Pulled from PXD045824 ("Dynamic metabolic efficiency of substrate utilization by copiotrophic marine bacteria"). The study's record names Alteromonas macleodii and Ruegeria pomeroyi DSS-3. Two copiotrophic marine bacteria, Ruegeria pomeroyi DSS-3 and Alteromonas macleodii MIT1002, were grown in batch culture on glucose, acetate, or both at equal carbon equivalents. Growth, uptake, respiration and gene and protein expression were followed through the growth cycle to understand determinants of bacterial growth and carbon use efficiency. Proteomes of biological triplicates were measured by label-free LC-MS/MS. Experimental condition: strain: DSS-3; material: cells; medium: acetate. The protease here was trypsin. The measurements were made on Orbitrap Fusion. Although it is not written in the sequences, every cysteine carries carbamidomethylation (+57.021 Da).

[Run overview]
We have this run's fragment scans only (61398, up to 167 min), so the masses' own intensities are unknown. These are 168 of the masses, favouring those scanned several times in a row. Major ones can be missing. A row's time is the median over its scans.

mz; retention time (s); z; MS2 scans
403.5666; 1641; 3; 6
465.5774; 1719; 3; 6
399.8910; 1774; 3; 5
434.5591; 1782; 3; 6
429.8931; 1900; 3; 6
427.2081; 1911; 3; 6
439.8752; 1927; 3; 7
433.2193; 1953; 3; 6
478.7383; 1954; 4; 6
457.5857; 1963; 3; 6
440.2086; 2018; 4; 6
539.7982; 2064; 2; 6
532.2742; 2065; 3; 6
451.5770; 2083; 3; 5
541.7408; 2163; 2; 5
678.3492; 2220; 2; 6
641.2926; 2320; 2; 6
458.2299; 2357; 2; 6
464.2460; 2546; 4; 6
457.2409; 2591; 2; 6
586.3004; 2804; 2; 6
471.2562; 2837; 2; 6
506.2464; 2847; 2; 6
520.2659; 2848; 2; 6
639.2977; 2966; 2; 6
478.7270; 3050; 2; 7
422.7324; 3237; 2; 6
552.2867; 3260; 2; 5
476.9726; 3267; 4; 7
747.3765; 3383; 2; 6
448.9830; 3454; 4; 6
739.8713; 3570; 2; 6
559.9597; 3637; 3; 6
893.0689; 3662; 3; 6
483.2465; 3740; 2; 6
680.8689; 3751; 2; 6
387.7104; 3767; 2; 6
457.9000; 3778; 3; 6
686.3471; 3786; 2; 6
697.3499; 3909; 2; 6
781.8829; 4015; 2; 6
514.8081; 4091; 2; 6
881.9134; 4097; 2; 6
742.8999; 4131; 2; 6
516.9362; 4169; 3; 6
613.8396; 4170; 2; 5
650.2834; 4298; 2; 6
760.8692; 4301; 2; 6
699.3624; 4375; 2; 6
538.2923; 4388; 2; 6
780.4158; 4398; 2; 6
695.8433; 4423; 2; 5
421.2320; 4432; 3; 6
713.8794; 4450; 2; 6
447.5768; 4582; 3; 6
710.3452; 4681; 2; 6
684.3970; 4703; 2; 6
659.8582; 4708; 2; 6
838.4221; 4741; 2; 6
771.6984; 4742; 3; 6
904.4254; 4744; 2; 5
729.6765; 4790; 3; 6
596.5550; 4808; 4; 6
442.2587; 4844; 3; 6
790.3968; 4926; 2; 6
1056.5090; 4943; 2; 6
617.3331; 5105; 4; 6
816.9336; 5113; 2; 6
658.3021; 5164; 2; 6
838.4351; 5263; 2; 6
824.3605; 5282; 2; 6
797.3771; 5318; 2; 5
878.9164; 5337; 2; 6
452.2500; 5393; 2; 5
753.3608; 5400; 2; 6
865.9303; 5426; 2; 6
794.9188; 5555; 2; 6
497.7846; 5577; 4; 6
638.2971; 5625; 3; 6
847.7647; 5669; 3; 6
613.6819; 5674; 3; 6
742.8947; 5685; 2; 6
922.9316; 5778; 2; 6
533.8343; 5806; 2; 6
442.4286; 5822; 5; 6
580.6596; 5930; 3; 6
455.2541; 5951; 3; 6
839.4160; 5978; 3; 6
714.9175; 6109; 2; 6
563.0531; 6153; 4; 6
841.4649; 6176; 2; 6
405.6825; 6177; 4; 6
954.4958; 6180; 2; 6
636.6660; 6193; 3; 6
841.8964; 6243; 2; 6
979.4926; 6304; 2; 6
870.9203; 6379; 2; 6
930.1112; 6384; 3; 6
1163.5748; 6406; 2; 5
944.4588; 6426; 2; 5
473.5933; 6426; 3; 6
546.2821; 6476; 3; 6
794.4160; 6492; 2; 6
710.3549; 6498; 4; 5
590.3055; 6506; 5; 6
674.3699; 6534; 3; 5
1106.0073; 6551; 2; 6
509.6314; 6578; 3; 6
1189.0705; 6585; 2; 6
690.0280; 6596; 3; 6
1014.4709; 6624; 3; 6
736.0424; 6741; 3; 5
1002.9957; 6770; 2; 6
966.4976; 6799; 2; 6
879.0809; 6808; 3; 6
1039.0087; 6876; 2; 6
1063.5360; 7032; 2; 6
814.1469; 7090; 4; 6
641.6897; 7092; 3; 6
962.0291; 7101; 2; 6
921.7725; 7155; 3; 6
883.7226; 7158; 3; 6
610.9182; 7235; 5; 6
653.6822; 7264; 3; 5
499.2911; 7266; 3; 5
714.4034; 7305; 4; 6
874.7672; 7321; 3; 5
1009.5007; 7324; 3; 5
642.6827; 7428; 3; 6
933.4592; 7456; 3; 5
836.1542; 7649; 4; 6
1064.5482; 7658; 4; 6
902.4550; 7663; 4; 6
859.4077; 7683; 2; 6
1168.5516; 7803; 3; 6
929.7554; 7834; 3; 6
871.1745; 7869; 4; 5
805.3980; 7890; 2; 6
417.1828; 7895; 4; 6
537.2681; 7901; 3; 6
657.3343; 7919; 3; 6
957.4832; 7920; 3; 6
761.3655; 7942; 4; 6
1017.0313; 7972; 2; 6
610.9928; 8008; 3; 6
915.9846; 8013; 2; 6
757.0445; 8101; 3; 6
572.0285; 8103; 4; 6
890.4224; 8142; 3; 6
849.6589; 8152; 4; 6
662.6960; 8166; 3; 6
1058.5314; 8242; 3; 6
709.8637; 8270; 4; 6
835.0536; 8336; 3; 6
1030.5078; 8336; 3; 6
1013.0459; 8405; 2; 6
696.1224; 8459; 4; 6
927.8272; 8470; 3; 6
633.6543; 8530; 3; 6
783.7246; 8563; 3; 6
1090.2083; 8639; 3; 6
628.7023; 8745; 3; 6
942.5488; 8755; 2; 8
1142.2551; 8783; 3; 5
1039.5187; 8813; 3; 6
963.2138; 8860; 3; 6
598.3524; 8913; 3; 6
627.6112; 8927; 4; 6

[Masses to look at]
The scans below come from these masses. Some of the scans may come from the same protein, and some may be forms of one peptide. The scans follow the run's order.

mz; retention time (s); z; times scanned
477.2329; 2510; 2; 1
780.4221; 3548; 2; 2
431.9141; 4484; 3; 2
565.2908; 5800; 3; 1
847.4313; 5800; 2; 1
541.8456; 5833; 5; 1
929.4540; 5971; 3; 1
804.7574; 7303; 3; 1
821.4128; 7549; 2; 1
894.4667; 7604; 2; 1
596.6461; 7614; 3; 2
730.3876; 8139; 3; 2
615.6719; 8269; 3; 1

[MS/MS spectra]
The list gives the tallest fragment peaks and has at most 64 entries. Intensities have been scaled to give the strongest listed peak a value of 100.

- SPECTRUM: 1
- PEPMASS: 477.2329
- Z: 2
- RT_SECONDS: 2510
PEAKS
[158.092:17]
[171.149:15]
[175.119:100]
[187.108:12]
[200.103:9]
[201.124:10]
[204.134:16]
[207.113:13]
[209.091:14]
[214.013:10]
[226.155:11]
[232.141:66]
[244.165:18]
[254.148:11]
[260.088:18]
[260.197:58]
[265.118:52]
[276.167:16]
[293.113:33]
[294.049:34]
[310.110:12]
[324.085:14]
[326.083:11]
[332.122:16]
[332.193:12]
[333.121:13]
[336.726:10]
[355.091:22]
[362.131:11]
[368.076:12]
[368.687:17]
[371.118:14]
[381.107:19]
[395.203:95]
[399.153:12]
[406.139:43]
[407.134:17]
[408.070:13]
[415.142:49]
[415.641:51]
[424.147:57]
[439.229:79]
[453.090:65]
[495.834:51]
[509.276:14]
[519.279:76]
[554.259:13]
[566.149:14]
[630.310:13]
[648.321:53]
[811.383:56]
Possible identities: {"AAYESGDLK": "85%", "none of these": "15%"}
From: Hydrolase, putative (SPO3698, Q5LM66)
Fragment ions:
260.197 y2
519.279 y5
630.310 y6-H2O
648.321 y6
811.383 y7

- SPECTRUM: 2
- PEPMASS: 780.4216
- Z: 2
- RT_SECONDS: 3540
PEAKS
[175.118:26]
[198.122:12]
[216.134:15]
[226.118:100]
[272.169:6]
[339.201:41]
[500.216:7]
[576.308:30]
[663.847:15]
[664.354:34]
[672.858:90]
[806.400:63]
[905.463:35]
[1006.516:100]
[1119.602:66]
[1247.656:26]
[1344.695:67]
Possible identities: {"SKPQLTVTEGSSGLR": "99%"}
From: Lipopolysaccharide export system ATP-binding protein LptB (SPO0079, Q5LWN2)
Fragment ions:
175.118 y1
198.122 b2-H2O
216.134 b2
226.118 PQ internal
339.201 PQL internal
576.308 y6
663.847 y13-H2O 2+
672.858 y13 2+
806.400 y8
905.463 y9
1006.516 y10
1119.602 y11
1247.656 y12
1344.695 y13

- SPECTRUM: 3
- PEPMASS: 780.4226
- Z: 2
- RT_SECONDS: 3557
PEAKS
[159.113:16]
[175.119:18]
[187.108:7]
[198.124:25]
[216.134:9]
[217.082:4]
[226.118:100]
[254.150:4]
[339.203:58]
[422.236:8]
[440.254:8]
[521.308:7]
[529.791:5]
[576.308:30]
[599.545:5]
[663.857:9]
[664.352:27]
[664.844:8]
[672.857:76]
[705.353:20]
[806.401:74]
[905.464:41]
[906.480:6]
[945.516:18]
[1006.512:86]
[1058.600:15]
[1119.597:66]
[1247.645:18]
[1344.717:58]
The same precursor as scan 2 and at about the same time. The peaks in common include that scan's y6, y8, y9, y10, y11, y12, y13 and y13 2+.
Possible identities: {"SKPQLTVTEGSSGLR": "99%"}
From: Lipopolysaccharide export system ATP-binding protein LptB (SPO0079, Q5LWN2)
Fragment ions:
175.119 y1
198.124 b2-H2O
216.134 b2
226.118 PQ internal
339.203 PQL internal
576.308 y6
663.857 y13-H2O 2+
664.352 y13-NH3 2+
672.857 y13 2+
705.353 y7
806.401 y8
905.464 y9
1006.512 y10
1119.597 y11
1247.645 y12
1344.717 y13

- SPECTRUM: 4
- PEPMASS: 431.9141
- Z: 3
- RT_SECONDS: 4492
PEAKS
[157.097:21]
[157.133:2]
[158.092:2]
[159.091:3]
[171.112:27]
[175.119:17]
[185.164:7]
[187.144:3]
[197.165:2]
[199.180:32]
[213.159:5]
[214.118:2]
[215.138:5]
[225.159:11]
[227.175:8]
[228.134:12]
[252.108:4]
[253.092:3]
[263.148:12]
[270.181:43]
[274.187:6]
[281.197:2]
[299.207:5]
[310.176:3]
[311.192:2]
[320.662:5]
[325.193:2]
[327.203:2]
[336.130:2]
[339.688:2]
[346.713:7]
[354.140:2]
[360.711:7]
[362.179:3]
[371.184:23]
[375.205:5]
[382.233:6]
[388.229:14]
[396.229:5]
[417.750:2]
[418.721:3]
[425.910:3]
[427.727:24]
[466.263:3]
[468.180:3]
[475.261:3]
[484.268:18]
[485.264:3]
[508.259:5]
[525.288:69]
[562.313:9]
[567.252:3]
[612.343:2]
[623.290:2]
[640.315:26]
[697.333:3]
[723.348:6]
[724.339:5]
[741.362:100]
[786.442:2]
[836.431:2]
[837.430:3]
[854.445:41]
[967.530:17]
Possible identities: {"GIGVLITDHNVR": "99%"}
From: Lipopolysaccharide export system ATP-binding protein LptB (SPO0079, Q5LWN2)
Fragment ions:
157.097 GV internal
158.092 y1-NH3
171.112 b2
175.119 y1
185.164 VL-CO internal
187.144 IT-CO internal
199.180 LI-CO internal
213.159 VL internal
214.118 NV internal
215.138 IT internal
227.175 LI internal
228.134 b3
252.108 HN internal
253.092 DH internal
263.148 y4 2+
270.181 IGV internal
274.187 y2
299.207 a4
320.662 y5 2+
327.203 b4
336.130 TDH-H2O internal
354.140 TDH internal
362.179 y6-H2O 2+
371.184 y6 2+
388.229 y3
418.721 y7-H2O 2+
425.910 precursor-H2O 3+
427.727 y7 2+
468.180 TDHN internal
475.261 y8-H2O 2+
484.268 y8 2+
508.259 y4-NH3
525.288 y4
562.313 y10 2+
623.290 y5-NH3
640.315 y5
723.348 y6-H2O
724.339 y6-NH3
741.362 y6
836.431 y7-H2O
854.445 y7
967.530 y8

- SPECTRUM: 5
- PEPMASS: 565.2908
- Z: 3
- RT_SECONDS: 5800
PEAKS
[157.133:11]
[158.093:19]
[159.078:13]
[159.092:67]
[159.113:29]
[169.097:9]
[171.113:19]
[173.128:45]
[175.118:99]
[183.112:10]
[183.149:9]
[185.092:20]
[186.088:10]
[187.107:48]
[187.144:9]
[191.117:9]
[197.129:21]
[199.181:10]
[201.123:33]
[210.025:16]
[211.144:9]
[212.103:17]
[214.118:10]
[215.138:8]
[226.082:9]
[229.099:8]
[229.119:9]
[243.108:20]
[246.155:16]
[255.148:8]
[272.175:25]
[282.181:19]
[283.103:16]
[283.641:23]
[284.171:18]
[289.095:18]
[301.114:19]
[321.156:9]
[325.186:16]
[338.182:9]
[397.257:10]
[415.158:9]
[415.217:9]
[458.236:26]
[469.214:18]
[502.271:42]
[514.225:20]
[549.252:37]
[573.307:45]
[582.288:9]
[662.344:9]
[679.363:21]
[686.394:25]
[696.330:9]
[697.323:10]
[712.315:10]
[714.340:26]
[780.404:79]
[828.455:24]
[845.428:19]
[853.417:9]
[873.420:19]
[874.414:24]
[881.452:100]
Possible identities: {"VSIDGQNVTTLPMYR": "99%"}
From: Lipopolysaccharide export system ATP-binding protein LptB (SPO0079, Q5LWN2)
Fragment ions:
158.093 y1-NH3
159.113 a2
169.097 b2-H2O
173.128 SI-CO internal
175.118 y1
183.112 SI-H2O internal
183.149 LP-CO internal
186.088 GQ internal
187.107 b2
187.144 TL-CO internal
197.129 TL-H2O internal
201.123 SI internal
211.144 LP internal
214.118 NV internal
215.138 TL internal
229.099 PM internal
229.119 ID internal
243.108 QN internal
282.181 b3-H2O
283.641 y4 2+
301.114 DGQ internal
321.156 y2-NH3
338.182 y2
415.158 DGQN internal
415.217 b4
549.252 y4-NH3
582.288 b6-H2O
679.363 y5
696.330 b7-H2O
714.340 b7
780.404 y6
881.452 y7

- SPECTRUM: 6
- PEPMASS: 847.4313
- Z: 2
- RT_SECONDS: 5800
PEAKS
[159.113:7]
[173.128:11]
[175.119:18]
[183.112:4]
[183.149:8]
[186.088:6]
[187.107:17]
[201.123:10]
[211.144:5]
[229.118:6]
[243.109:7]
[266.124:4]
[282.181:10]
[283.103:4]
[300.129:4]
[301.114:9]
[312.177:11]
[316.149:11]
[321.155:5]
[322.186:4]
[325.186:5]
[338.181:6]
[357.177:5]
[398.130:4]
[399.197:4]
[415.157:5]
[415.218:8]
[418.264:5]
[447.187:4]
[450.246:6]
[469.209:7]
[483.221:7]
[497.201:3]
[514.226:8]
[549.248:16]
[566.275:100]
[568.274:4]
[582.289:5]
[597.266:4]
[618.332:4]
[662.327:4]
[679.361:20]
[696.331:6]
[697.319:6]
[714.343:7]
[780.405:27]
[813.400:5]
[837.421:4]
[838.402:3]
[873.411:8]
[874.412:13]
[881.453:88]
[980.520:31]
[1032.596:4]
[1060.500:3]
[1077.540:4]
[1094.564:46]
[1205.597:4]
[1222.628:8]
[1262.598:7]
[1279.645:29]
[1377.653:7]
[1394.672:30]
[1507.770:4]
The same neutral mass as scan 5, in a different charge state and at about the same time. Shared peaks include that scan's b2, b4, b7, y1, y2, y5, y6 and y7.
Possible identities: {"VSIDGQNVTTLPMYR": "99%"}
From: Lipopolysaccharide export system ATP-binding protein LptB (SPO0079, Q5LWN2)
Fragment ions:
159.113 a2
173.128 SI-CO internal
175.119 y1
183.112 SI-H2O internal
183.149 LP-CO internal
186.088 GQ internal
187.107 b2
201.123 SI internal
211.144 LP internal
229.118 ID internal
243.109 QN internal
282.181 b3-H2O
300.129 GQN internal
301.114 DGQ internal
316.149 SID internal
321.155 y2-NH3
338.181 y2
399.197 GQNV internal
415.157 DGQN internal
415.218 b4
549.248 y4-NH3
566.275 y4
582.289 b6-H2O
662.327 y5-NH3
679.361 y5
696.331 b7-H2O
697.319 b7-NH3
714.343 b7
780.405 y6
881.453 y7
980.520 y8
1077.540 y9-NH3
1094.564 y9
1205.597 y10-NH3
1222.628 y10
1279.645 y11
1377.653 y12-NH3
1394.672 y12
Likely co-fragmented peptide: AIHQPAPSFDEQSTSSDILVTGIK, 3+, precursor 847.77. Ions: b3 322.186, y4 418.264, b4 450.246, b6 618.332, y10 1032.596

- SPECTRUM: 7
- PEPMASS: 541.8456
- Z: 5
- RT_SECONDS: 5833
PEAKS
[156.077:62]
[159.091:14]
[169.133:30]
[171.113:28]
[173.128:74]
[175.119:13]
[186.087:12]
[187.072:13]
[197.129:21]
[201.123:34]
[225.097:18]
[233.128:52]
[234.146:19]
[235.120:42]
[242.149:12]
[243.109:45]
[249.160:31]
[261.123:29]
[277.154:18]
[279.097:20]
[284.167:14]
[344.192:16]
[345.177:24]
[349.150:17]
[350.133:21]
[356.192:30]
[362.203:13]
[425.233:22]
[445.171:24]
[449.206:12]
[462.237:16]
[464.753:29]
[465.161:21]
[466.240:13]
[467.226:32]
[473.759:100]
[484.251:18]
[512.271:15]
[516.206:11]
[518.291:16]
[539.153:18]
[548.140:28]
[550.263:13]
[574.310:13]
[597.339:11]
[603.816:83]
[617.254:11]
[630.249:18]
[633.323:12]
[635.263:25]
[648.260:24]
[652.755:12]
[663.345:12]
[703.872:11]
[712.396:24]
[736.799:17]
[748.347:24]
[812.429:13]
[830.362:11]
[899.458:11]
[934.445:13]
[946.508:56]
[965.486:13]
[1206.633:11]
Possible identities: unknown

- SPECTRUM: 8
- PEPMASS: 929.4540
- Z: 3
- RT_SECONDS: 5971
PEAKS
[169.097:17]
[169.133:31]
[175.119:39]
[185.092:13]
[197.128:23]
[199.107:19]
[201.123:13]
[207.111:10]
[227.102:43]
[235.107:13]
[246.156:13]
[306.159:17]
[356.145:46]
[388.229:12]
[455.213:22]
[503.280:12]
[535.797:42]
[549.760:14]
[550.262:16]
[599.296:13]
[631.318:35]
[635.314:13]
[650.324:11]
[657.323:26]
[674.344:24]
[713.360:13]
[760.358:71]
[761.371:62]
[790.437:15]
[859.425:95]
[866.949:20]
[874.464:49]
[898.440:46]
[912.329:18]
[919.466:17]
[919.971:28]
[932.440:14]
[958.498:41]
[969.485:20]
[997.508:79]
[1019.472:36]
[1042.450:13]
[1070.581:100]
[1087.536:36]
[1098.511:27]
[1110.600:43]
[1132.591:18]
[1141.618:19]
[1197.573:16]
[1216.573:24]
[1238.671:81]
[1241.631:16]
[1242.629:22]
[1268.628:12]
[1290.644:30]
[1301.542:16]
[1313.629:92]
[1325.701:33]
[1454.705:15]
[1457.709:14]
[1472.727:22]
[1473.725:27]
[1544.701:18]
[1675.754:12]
Possible identities: {"AYILHDGQVLMSGSPEEVVENENVR at M+1": "99%"}
From: Lipopolysaccharide export system ATP-binding protein LptB (SPO0079, Q5LWN2)
Fragment ions:
175.119 y1
185.092 SP internal
199.107 PE-CO internal
207.111 a2
227.102 PE internal
235.107 b2
356.145 PEE internal
388.229 y3
455.213 PEEV internal
631.318 y5
657.323 y11 2+
713.360 b6
760.358 y6
859.425 y7
898.440 b8
958.498 y8
997.508 b9
1087.536 y9
1110.600 b10
1216.573 y10
1241.631 b11
1242.629 b11 isotope
1313.629 y11
1454.705 b14-H2O
1472.727 b14
1473.725 b14 isotope
1544.701 y14
1675.754 y15

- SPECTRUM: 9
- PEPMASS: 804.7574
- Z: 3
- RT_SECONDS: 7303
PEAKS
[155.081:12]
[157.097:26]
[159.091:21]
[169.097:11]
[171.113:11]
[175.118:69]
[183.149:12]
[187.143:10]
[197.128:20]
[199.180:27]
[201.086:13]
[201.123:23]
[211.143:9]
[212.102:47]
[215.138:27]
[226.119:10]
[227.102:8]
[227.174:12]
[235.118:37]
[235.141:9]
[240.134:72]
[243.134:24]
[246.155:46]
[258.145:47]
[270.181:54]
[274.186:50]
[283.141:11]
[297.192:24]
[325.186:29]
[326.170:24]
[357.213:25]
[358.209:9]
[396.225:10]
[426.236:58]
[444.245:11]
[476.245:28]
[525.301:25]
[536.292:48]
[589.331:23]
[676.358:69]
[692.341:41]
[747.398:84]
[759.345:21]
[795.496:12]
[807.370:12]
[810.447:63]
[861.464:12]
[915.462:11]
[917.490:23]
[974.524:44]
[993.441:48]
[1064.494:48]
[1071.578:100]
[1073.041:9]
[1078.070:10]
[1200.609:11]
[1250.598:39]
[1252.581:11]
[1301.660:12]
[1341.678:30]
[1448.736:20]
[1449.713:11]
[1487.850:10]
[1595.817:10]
Possible identities: {"GVILEAPHFFTEPGGLASITEAR": "99%"}
From: Hydrolase, putative (SPO3698, Q5LM66)
Fragment ions:
157.097 b2
175.118 y1
212.102 PGG internal
246.155 y2
270.181 b3
325.186 PGGL internal
396.225 PGGLA internal
476.245 y4
536.292 y11 2+
589.331 y5
676.358 y6
747.398 y7
759.345 PHFFTE internal
915.462 y17 2+
974.524 y10
1071.578 y11
1200.609 y12
1301.660 y13
1341.678 b12
1448.736 y14
1595.817 y15

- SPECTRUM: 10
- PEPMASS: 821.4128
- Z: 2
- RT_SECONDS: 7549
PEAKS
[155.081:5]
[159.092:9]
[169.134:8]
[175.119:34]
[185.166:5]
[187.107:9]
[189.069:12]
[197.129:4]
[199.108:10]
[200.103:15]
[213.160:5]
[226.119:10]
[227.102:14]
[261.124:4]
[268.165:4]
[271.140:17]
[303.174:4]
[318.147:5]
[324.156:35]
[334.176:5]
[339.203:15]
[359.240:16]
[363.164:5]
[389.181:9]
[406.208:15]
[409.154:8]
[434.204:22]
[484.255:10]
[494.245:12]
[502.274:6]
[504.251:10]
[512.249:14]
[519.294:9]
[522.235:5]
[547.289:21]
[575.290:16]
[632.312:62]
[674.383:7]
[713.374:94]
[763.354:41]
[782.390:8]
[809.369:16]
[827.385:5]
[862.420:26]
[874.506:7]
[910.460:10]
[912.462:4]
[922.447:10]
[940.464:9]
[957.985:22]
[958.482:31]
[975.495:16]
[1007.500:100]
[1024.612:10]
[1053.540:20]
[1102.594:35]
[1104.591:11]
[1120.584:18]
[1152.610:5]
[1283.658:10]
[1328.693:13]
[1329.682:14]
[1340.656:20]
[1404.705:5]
Possible identities: {"MGIGYLPQEMSIFR": "99%"}
From: Lipopolysaccharide export system ATP-binding protein LptB (SPO0079, Q5LWN2)
Fragment ions:
175.119 y1
189.069 b2
334.176 IGY internal
339.203 LPQ internal
494.245 a5
504.251 y8 2+
522.235 b5
782.390 y6
910.460 y7
1007.500 y8
1120.584 y9
1283.658 y10
1340.656 y11
Likely co-fragmented peptide: AGAAYIPPGPYPMSILVMGGSQGAR, 3+, precursor 821.08. Ions: b3 200.103, b4 271.140, b5 434.204, b6 547.289, y6 575.290, y7 632.312, y8 763.354, y9 862.420

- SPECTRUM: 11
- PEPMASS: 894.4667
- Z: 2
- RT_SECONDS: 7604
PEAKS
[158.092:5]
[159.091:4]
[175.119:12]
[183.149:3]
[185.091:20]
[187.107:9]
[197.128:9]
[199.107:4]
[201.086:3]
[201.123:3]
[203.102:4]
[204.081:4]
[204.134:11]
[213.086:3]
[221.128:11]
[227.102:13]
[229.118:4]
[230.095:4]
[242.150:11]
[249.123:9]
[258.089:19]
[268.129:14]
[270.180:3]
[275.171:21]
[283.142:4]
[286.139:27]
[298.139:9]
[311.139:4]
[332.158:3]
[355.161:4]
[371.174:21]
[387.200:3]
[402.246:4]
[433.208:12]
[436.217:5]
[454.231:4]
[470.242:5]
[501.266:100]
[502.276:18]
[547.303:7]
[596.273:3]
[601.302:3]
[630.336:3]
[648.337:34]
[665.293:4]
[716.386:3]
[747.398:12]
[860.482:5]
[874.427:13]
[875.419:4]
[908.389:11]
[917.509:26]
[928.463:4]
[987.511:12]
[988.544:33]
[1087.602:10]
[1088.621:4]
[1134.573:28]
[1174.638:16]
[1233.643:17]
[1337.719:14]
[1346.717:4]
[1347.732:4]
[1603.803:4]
Possible identities: {"TTTFYSVAGLVFPEAGK": "99%"}
From: Lipopolysaccharide export system ATP-binding protein LptB (SPO0079, Q5LWN2)
Fragment ions:
185.091 b2-H2O
187.107 y2-NH3
199.107 PE-CO internal
201.086 EA internal
203.102 b2
204.134 y2
221.128 TF-CO internal
227.102 PE internal
242.150 AGL internal
249.123 TF internal
270.180 GLV internal
275.171 y3
283.142 FY-CO internal
286.139 b3-H2O
298.139 PEA internal
311.139 FY internal
355.161 PEAG internal
433.208 b4-H2O
501.266 y5
596.273 b5-H2O
630.336 y6-H2O
648.337 y6
747.398 y7
860.482 y8
917.509 y9
988.544 y10
1087.602 y11
1174.638 y12
1337.719 y13

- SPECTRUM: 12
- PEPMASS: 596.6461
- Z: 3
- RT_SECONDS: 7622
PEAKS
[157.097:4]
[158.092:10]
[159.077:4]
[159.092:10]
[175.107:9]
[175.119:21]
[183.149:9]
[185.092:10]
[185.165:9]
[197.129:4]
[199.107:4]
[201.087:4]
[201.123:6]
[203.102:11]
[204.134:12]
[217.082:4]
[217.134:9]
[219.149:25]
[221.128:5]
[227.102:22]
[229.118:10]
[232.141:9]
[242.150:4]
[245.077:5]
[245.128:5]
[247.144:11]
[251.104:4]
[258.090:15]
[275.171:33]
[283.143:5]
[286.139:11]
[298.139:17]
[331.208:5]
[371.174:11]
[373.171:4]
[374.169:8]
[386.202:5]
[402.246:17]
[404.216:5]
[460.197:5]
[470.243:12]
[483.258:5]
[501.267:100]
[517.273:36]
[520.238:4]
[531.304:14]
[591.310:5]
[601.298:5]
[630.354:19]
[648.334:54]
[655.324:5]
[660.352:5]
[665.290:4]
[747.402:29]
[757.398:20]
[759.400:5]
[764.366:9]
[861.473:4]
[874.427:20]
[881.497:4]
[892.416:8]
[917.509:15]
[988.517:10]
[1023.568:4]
Same neutral mass as scan 11, in a different charge state and at about the same time. The peaks in common include that scan's b2, y2, y3, y5, y6, y7 and y9.
Possible identities: {"TTTFYSVAGLVFPEAGK": "99%"}
From: Lipopolysaccharide export system ATP-binding protein LptB (SPO0079, Q5LWN2)
Fragment ions:
175.107 a2
185.092 b2-H2O
203.102 b2
204.134 y2
242.150 AGL internal
275.171 y3
286.139 b3-H2O
298.139 PEA internal
374.169 FPE internal
386.202 y4-H2O
404.216 y4
483.258 y5-H2O
501.267 y5
648.334 y6
660.352 y13-H2O 2+
747.402 y7
917.509 y9
Likely co-fragmented peptide: NAPCIVFIDEIDAVGR, 3+, precursor 596.97. Ions: y1 175.119, y2 232.141, y3 331.208, y4 402.246, y5 517.273, y6 630.354, b6 655.324, y7 759.400, y8 874.427

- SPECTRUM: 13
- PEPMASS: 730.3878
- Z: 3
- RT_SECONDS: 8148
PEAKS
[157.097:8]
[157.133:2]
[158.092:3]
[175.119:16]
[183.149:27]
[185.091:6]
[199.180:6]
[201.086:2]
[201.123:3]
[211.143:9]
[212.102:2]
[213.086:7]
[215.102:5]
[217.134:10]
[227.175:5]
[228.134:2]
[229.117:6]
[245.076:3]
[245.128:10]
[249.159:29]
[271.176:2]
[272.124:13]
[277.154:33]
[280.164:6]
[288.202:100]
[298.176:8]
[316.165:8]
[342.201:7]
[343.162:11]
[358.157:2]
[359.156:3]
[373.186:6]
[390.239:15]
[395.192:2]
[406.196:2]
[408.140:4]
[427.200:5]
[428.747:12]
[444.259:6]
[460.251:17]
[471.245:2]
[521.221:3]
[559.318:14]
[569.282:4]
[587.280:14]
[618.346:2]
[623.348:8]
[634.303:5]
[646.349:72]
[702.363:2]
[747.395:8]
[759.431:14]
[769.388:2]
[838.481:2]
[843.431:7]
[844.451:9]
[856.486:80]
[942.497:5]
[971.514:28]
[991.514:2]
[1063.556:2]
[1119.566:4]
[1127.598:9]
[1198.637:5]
Possible identities: {"YLLLDEPFAGVDPISVGDIR": "99%"}
From: Lipopolysaccharide export system ATP-binding protein LptB (SPO0079, Q5LWN2)
Fragment ions:
157.097 GV internal
158.092 y1-NH3
175.119 y1
183.149 PI-CO internal
185.091 DP-CO internal
199.180 LL-CO internal
201.123 IS internal
211.143 PI internal
213.086 DP internal
215.102 VD internal
217.134 PF-CO internal
227.175 LL internal
228.134 AGV internal
229.117 LD internal
245.076 DE internal
245.128 PF internal
249.159 a2
271.176 y2-NH3
272.124 GVD internal
277.154 b2
280.164 y5 2+
288.202 y2
298.176 PIS internal
316.165 PFA internal
342.201 LLD internal
343.162 AGVD internal
358.157 LDE internal
359.156 SVGD internal
373.186 PFAG internal
390.239 b3
428.747 y8 2+
460.251 y4
471.245 LLDE internal
559.318 y5
587.280 PFAGVD internal
618.346 b5
646.349 y6
747.395 b6
759.431 y7
838.481 y8-H2O
844.451 b7
856.486 y8
971.514 y9
991.514 b8
1119.566 b10
1127.598 y11
1198.637 y12

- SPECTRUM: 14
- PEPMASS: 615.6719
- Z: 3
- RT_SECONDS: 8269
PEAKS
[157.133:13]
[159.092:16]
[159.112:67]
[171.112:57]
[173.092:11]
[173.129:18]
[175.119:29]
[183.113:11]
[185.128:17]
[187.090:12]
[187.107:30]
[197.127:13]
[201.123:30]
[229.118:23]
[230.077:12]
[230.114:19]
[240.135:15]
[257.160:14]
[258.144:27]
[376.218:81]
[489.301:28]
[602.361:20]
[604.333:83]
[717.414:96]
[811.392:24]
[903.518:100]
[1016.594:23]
Possible identities: {"GLSVEDNILSVLDITQK at M+1": "98%"}
From: Lipopolysaccharide export system ATP-binding protein LptB (SPO0079, Q5LWN2)
Fragment ions:
159.112 SV-CO internal
171.112 b2
173.129 LS-CO internal
183.113 LS-H2O internal
187.107 SV internal
201.123 LS internal
229.118 VE internal
230.077 DN internal
230.114 TQ internal
240.135 b3-H2O
257.160 y2-H2O
258.144 b3
376.218 y3
489.301 y4
604.333 y5
717.414 y6
811.392 b8-NH3
903.518 y8
1016.594 y9

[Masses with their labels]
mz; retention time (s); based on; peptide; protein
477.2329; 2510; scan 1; AAYESGDLK; Hydrolase, putative (Q5LM66)
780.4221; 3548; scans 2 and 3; SKPQLTVTEGSSGLR; Lipopolysaccharide export system ATP-binding protein LptB (Q5LWN2)
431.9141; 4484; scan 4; GIGVLITDHNVR; Lipopolysaccharide export system ATP-binding protein LptB (Q5LWN2)
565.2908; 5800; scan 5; VSIDGQNVTTLPMYR; Lipopolysaccharide export system ATP-binding protein LptB (Q5LWN2)
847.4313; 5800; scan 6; VSIDGQNVTTLPMYR; Lipopolysaccharide export system ATP-binding protein LptB (Q5LWN2)
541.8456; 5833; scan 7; unassigned; -
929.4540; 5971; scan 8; AYILHDGQVLMSGSPEEVVENENVR at M+1; Lipopolysaccharide export system ATP-binding protein LptB (Q5LWN2)
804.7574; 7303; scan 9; GVILEAPHFFTEPGGLASITEAR; Hydrolase, putative (Q5LM66)
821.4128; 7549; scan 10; MGIGYLPQEMSIFR; Lipopolysaccharide export system ATP-binding protein LptB (Q5LWN2)
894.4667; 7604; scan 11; TTTFYSVAGLVFPEAGK; Lipopolysaccharide export system ATP-binding protein LptB (Q5LWN2)
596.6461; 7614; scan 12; TTTFYSVAGLVFPEAGK; Lipopolysaccharide export system ATP-binding protein LptB (Q5LWN2)
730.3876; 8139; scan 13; YLLLDEPFAGVDPISVGDIR; Lipopolysaccharide export system ATP-binding protein LptB (Q5LWN2)
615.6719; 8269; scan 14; GLSVEDNILSVLDITQK at M+1; Lipopolysaccharide export system ATP-binding protein LptB (Q5LWN2)

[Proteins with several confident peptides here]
- Scans 1 and 9: 2 peptides of Hydrolase, putative (SPO3698, Q5LM66). These scans cover residues 130-161 of its 271 residues.
- Scans 2, 3, 4, 5, 6, 8, 10, 11, 12, 13 and 14: 8 peptides of Lipopolysaccharide export system ATP-binding protein LptB (SPO0079, Q5LWN2). These scans cover residues 2-16, 54-85, 89-119, 168-187, 197-208 and 217-241 of its 252 residues.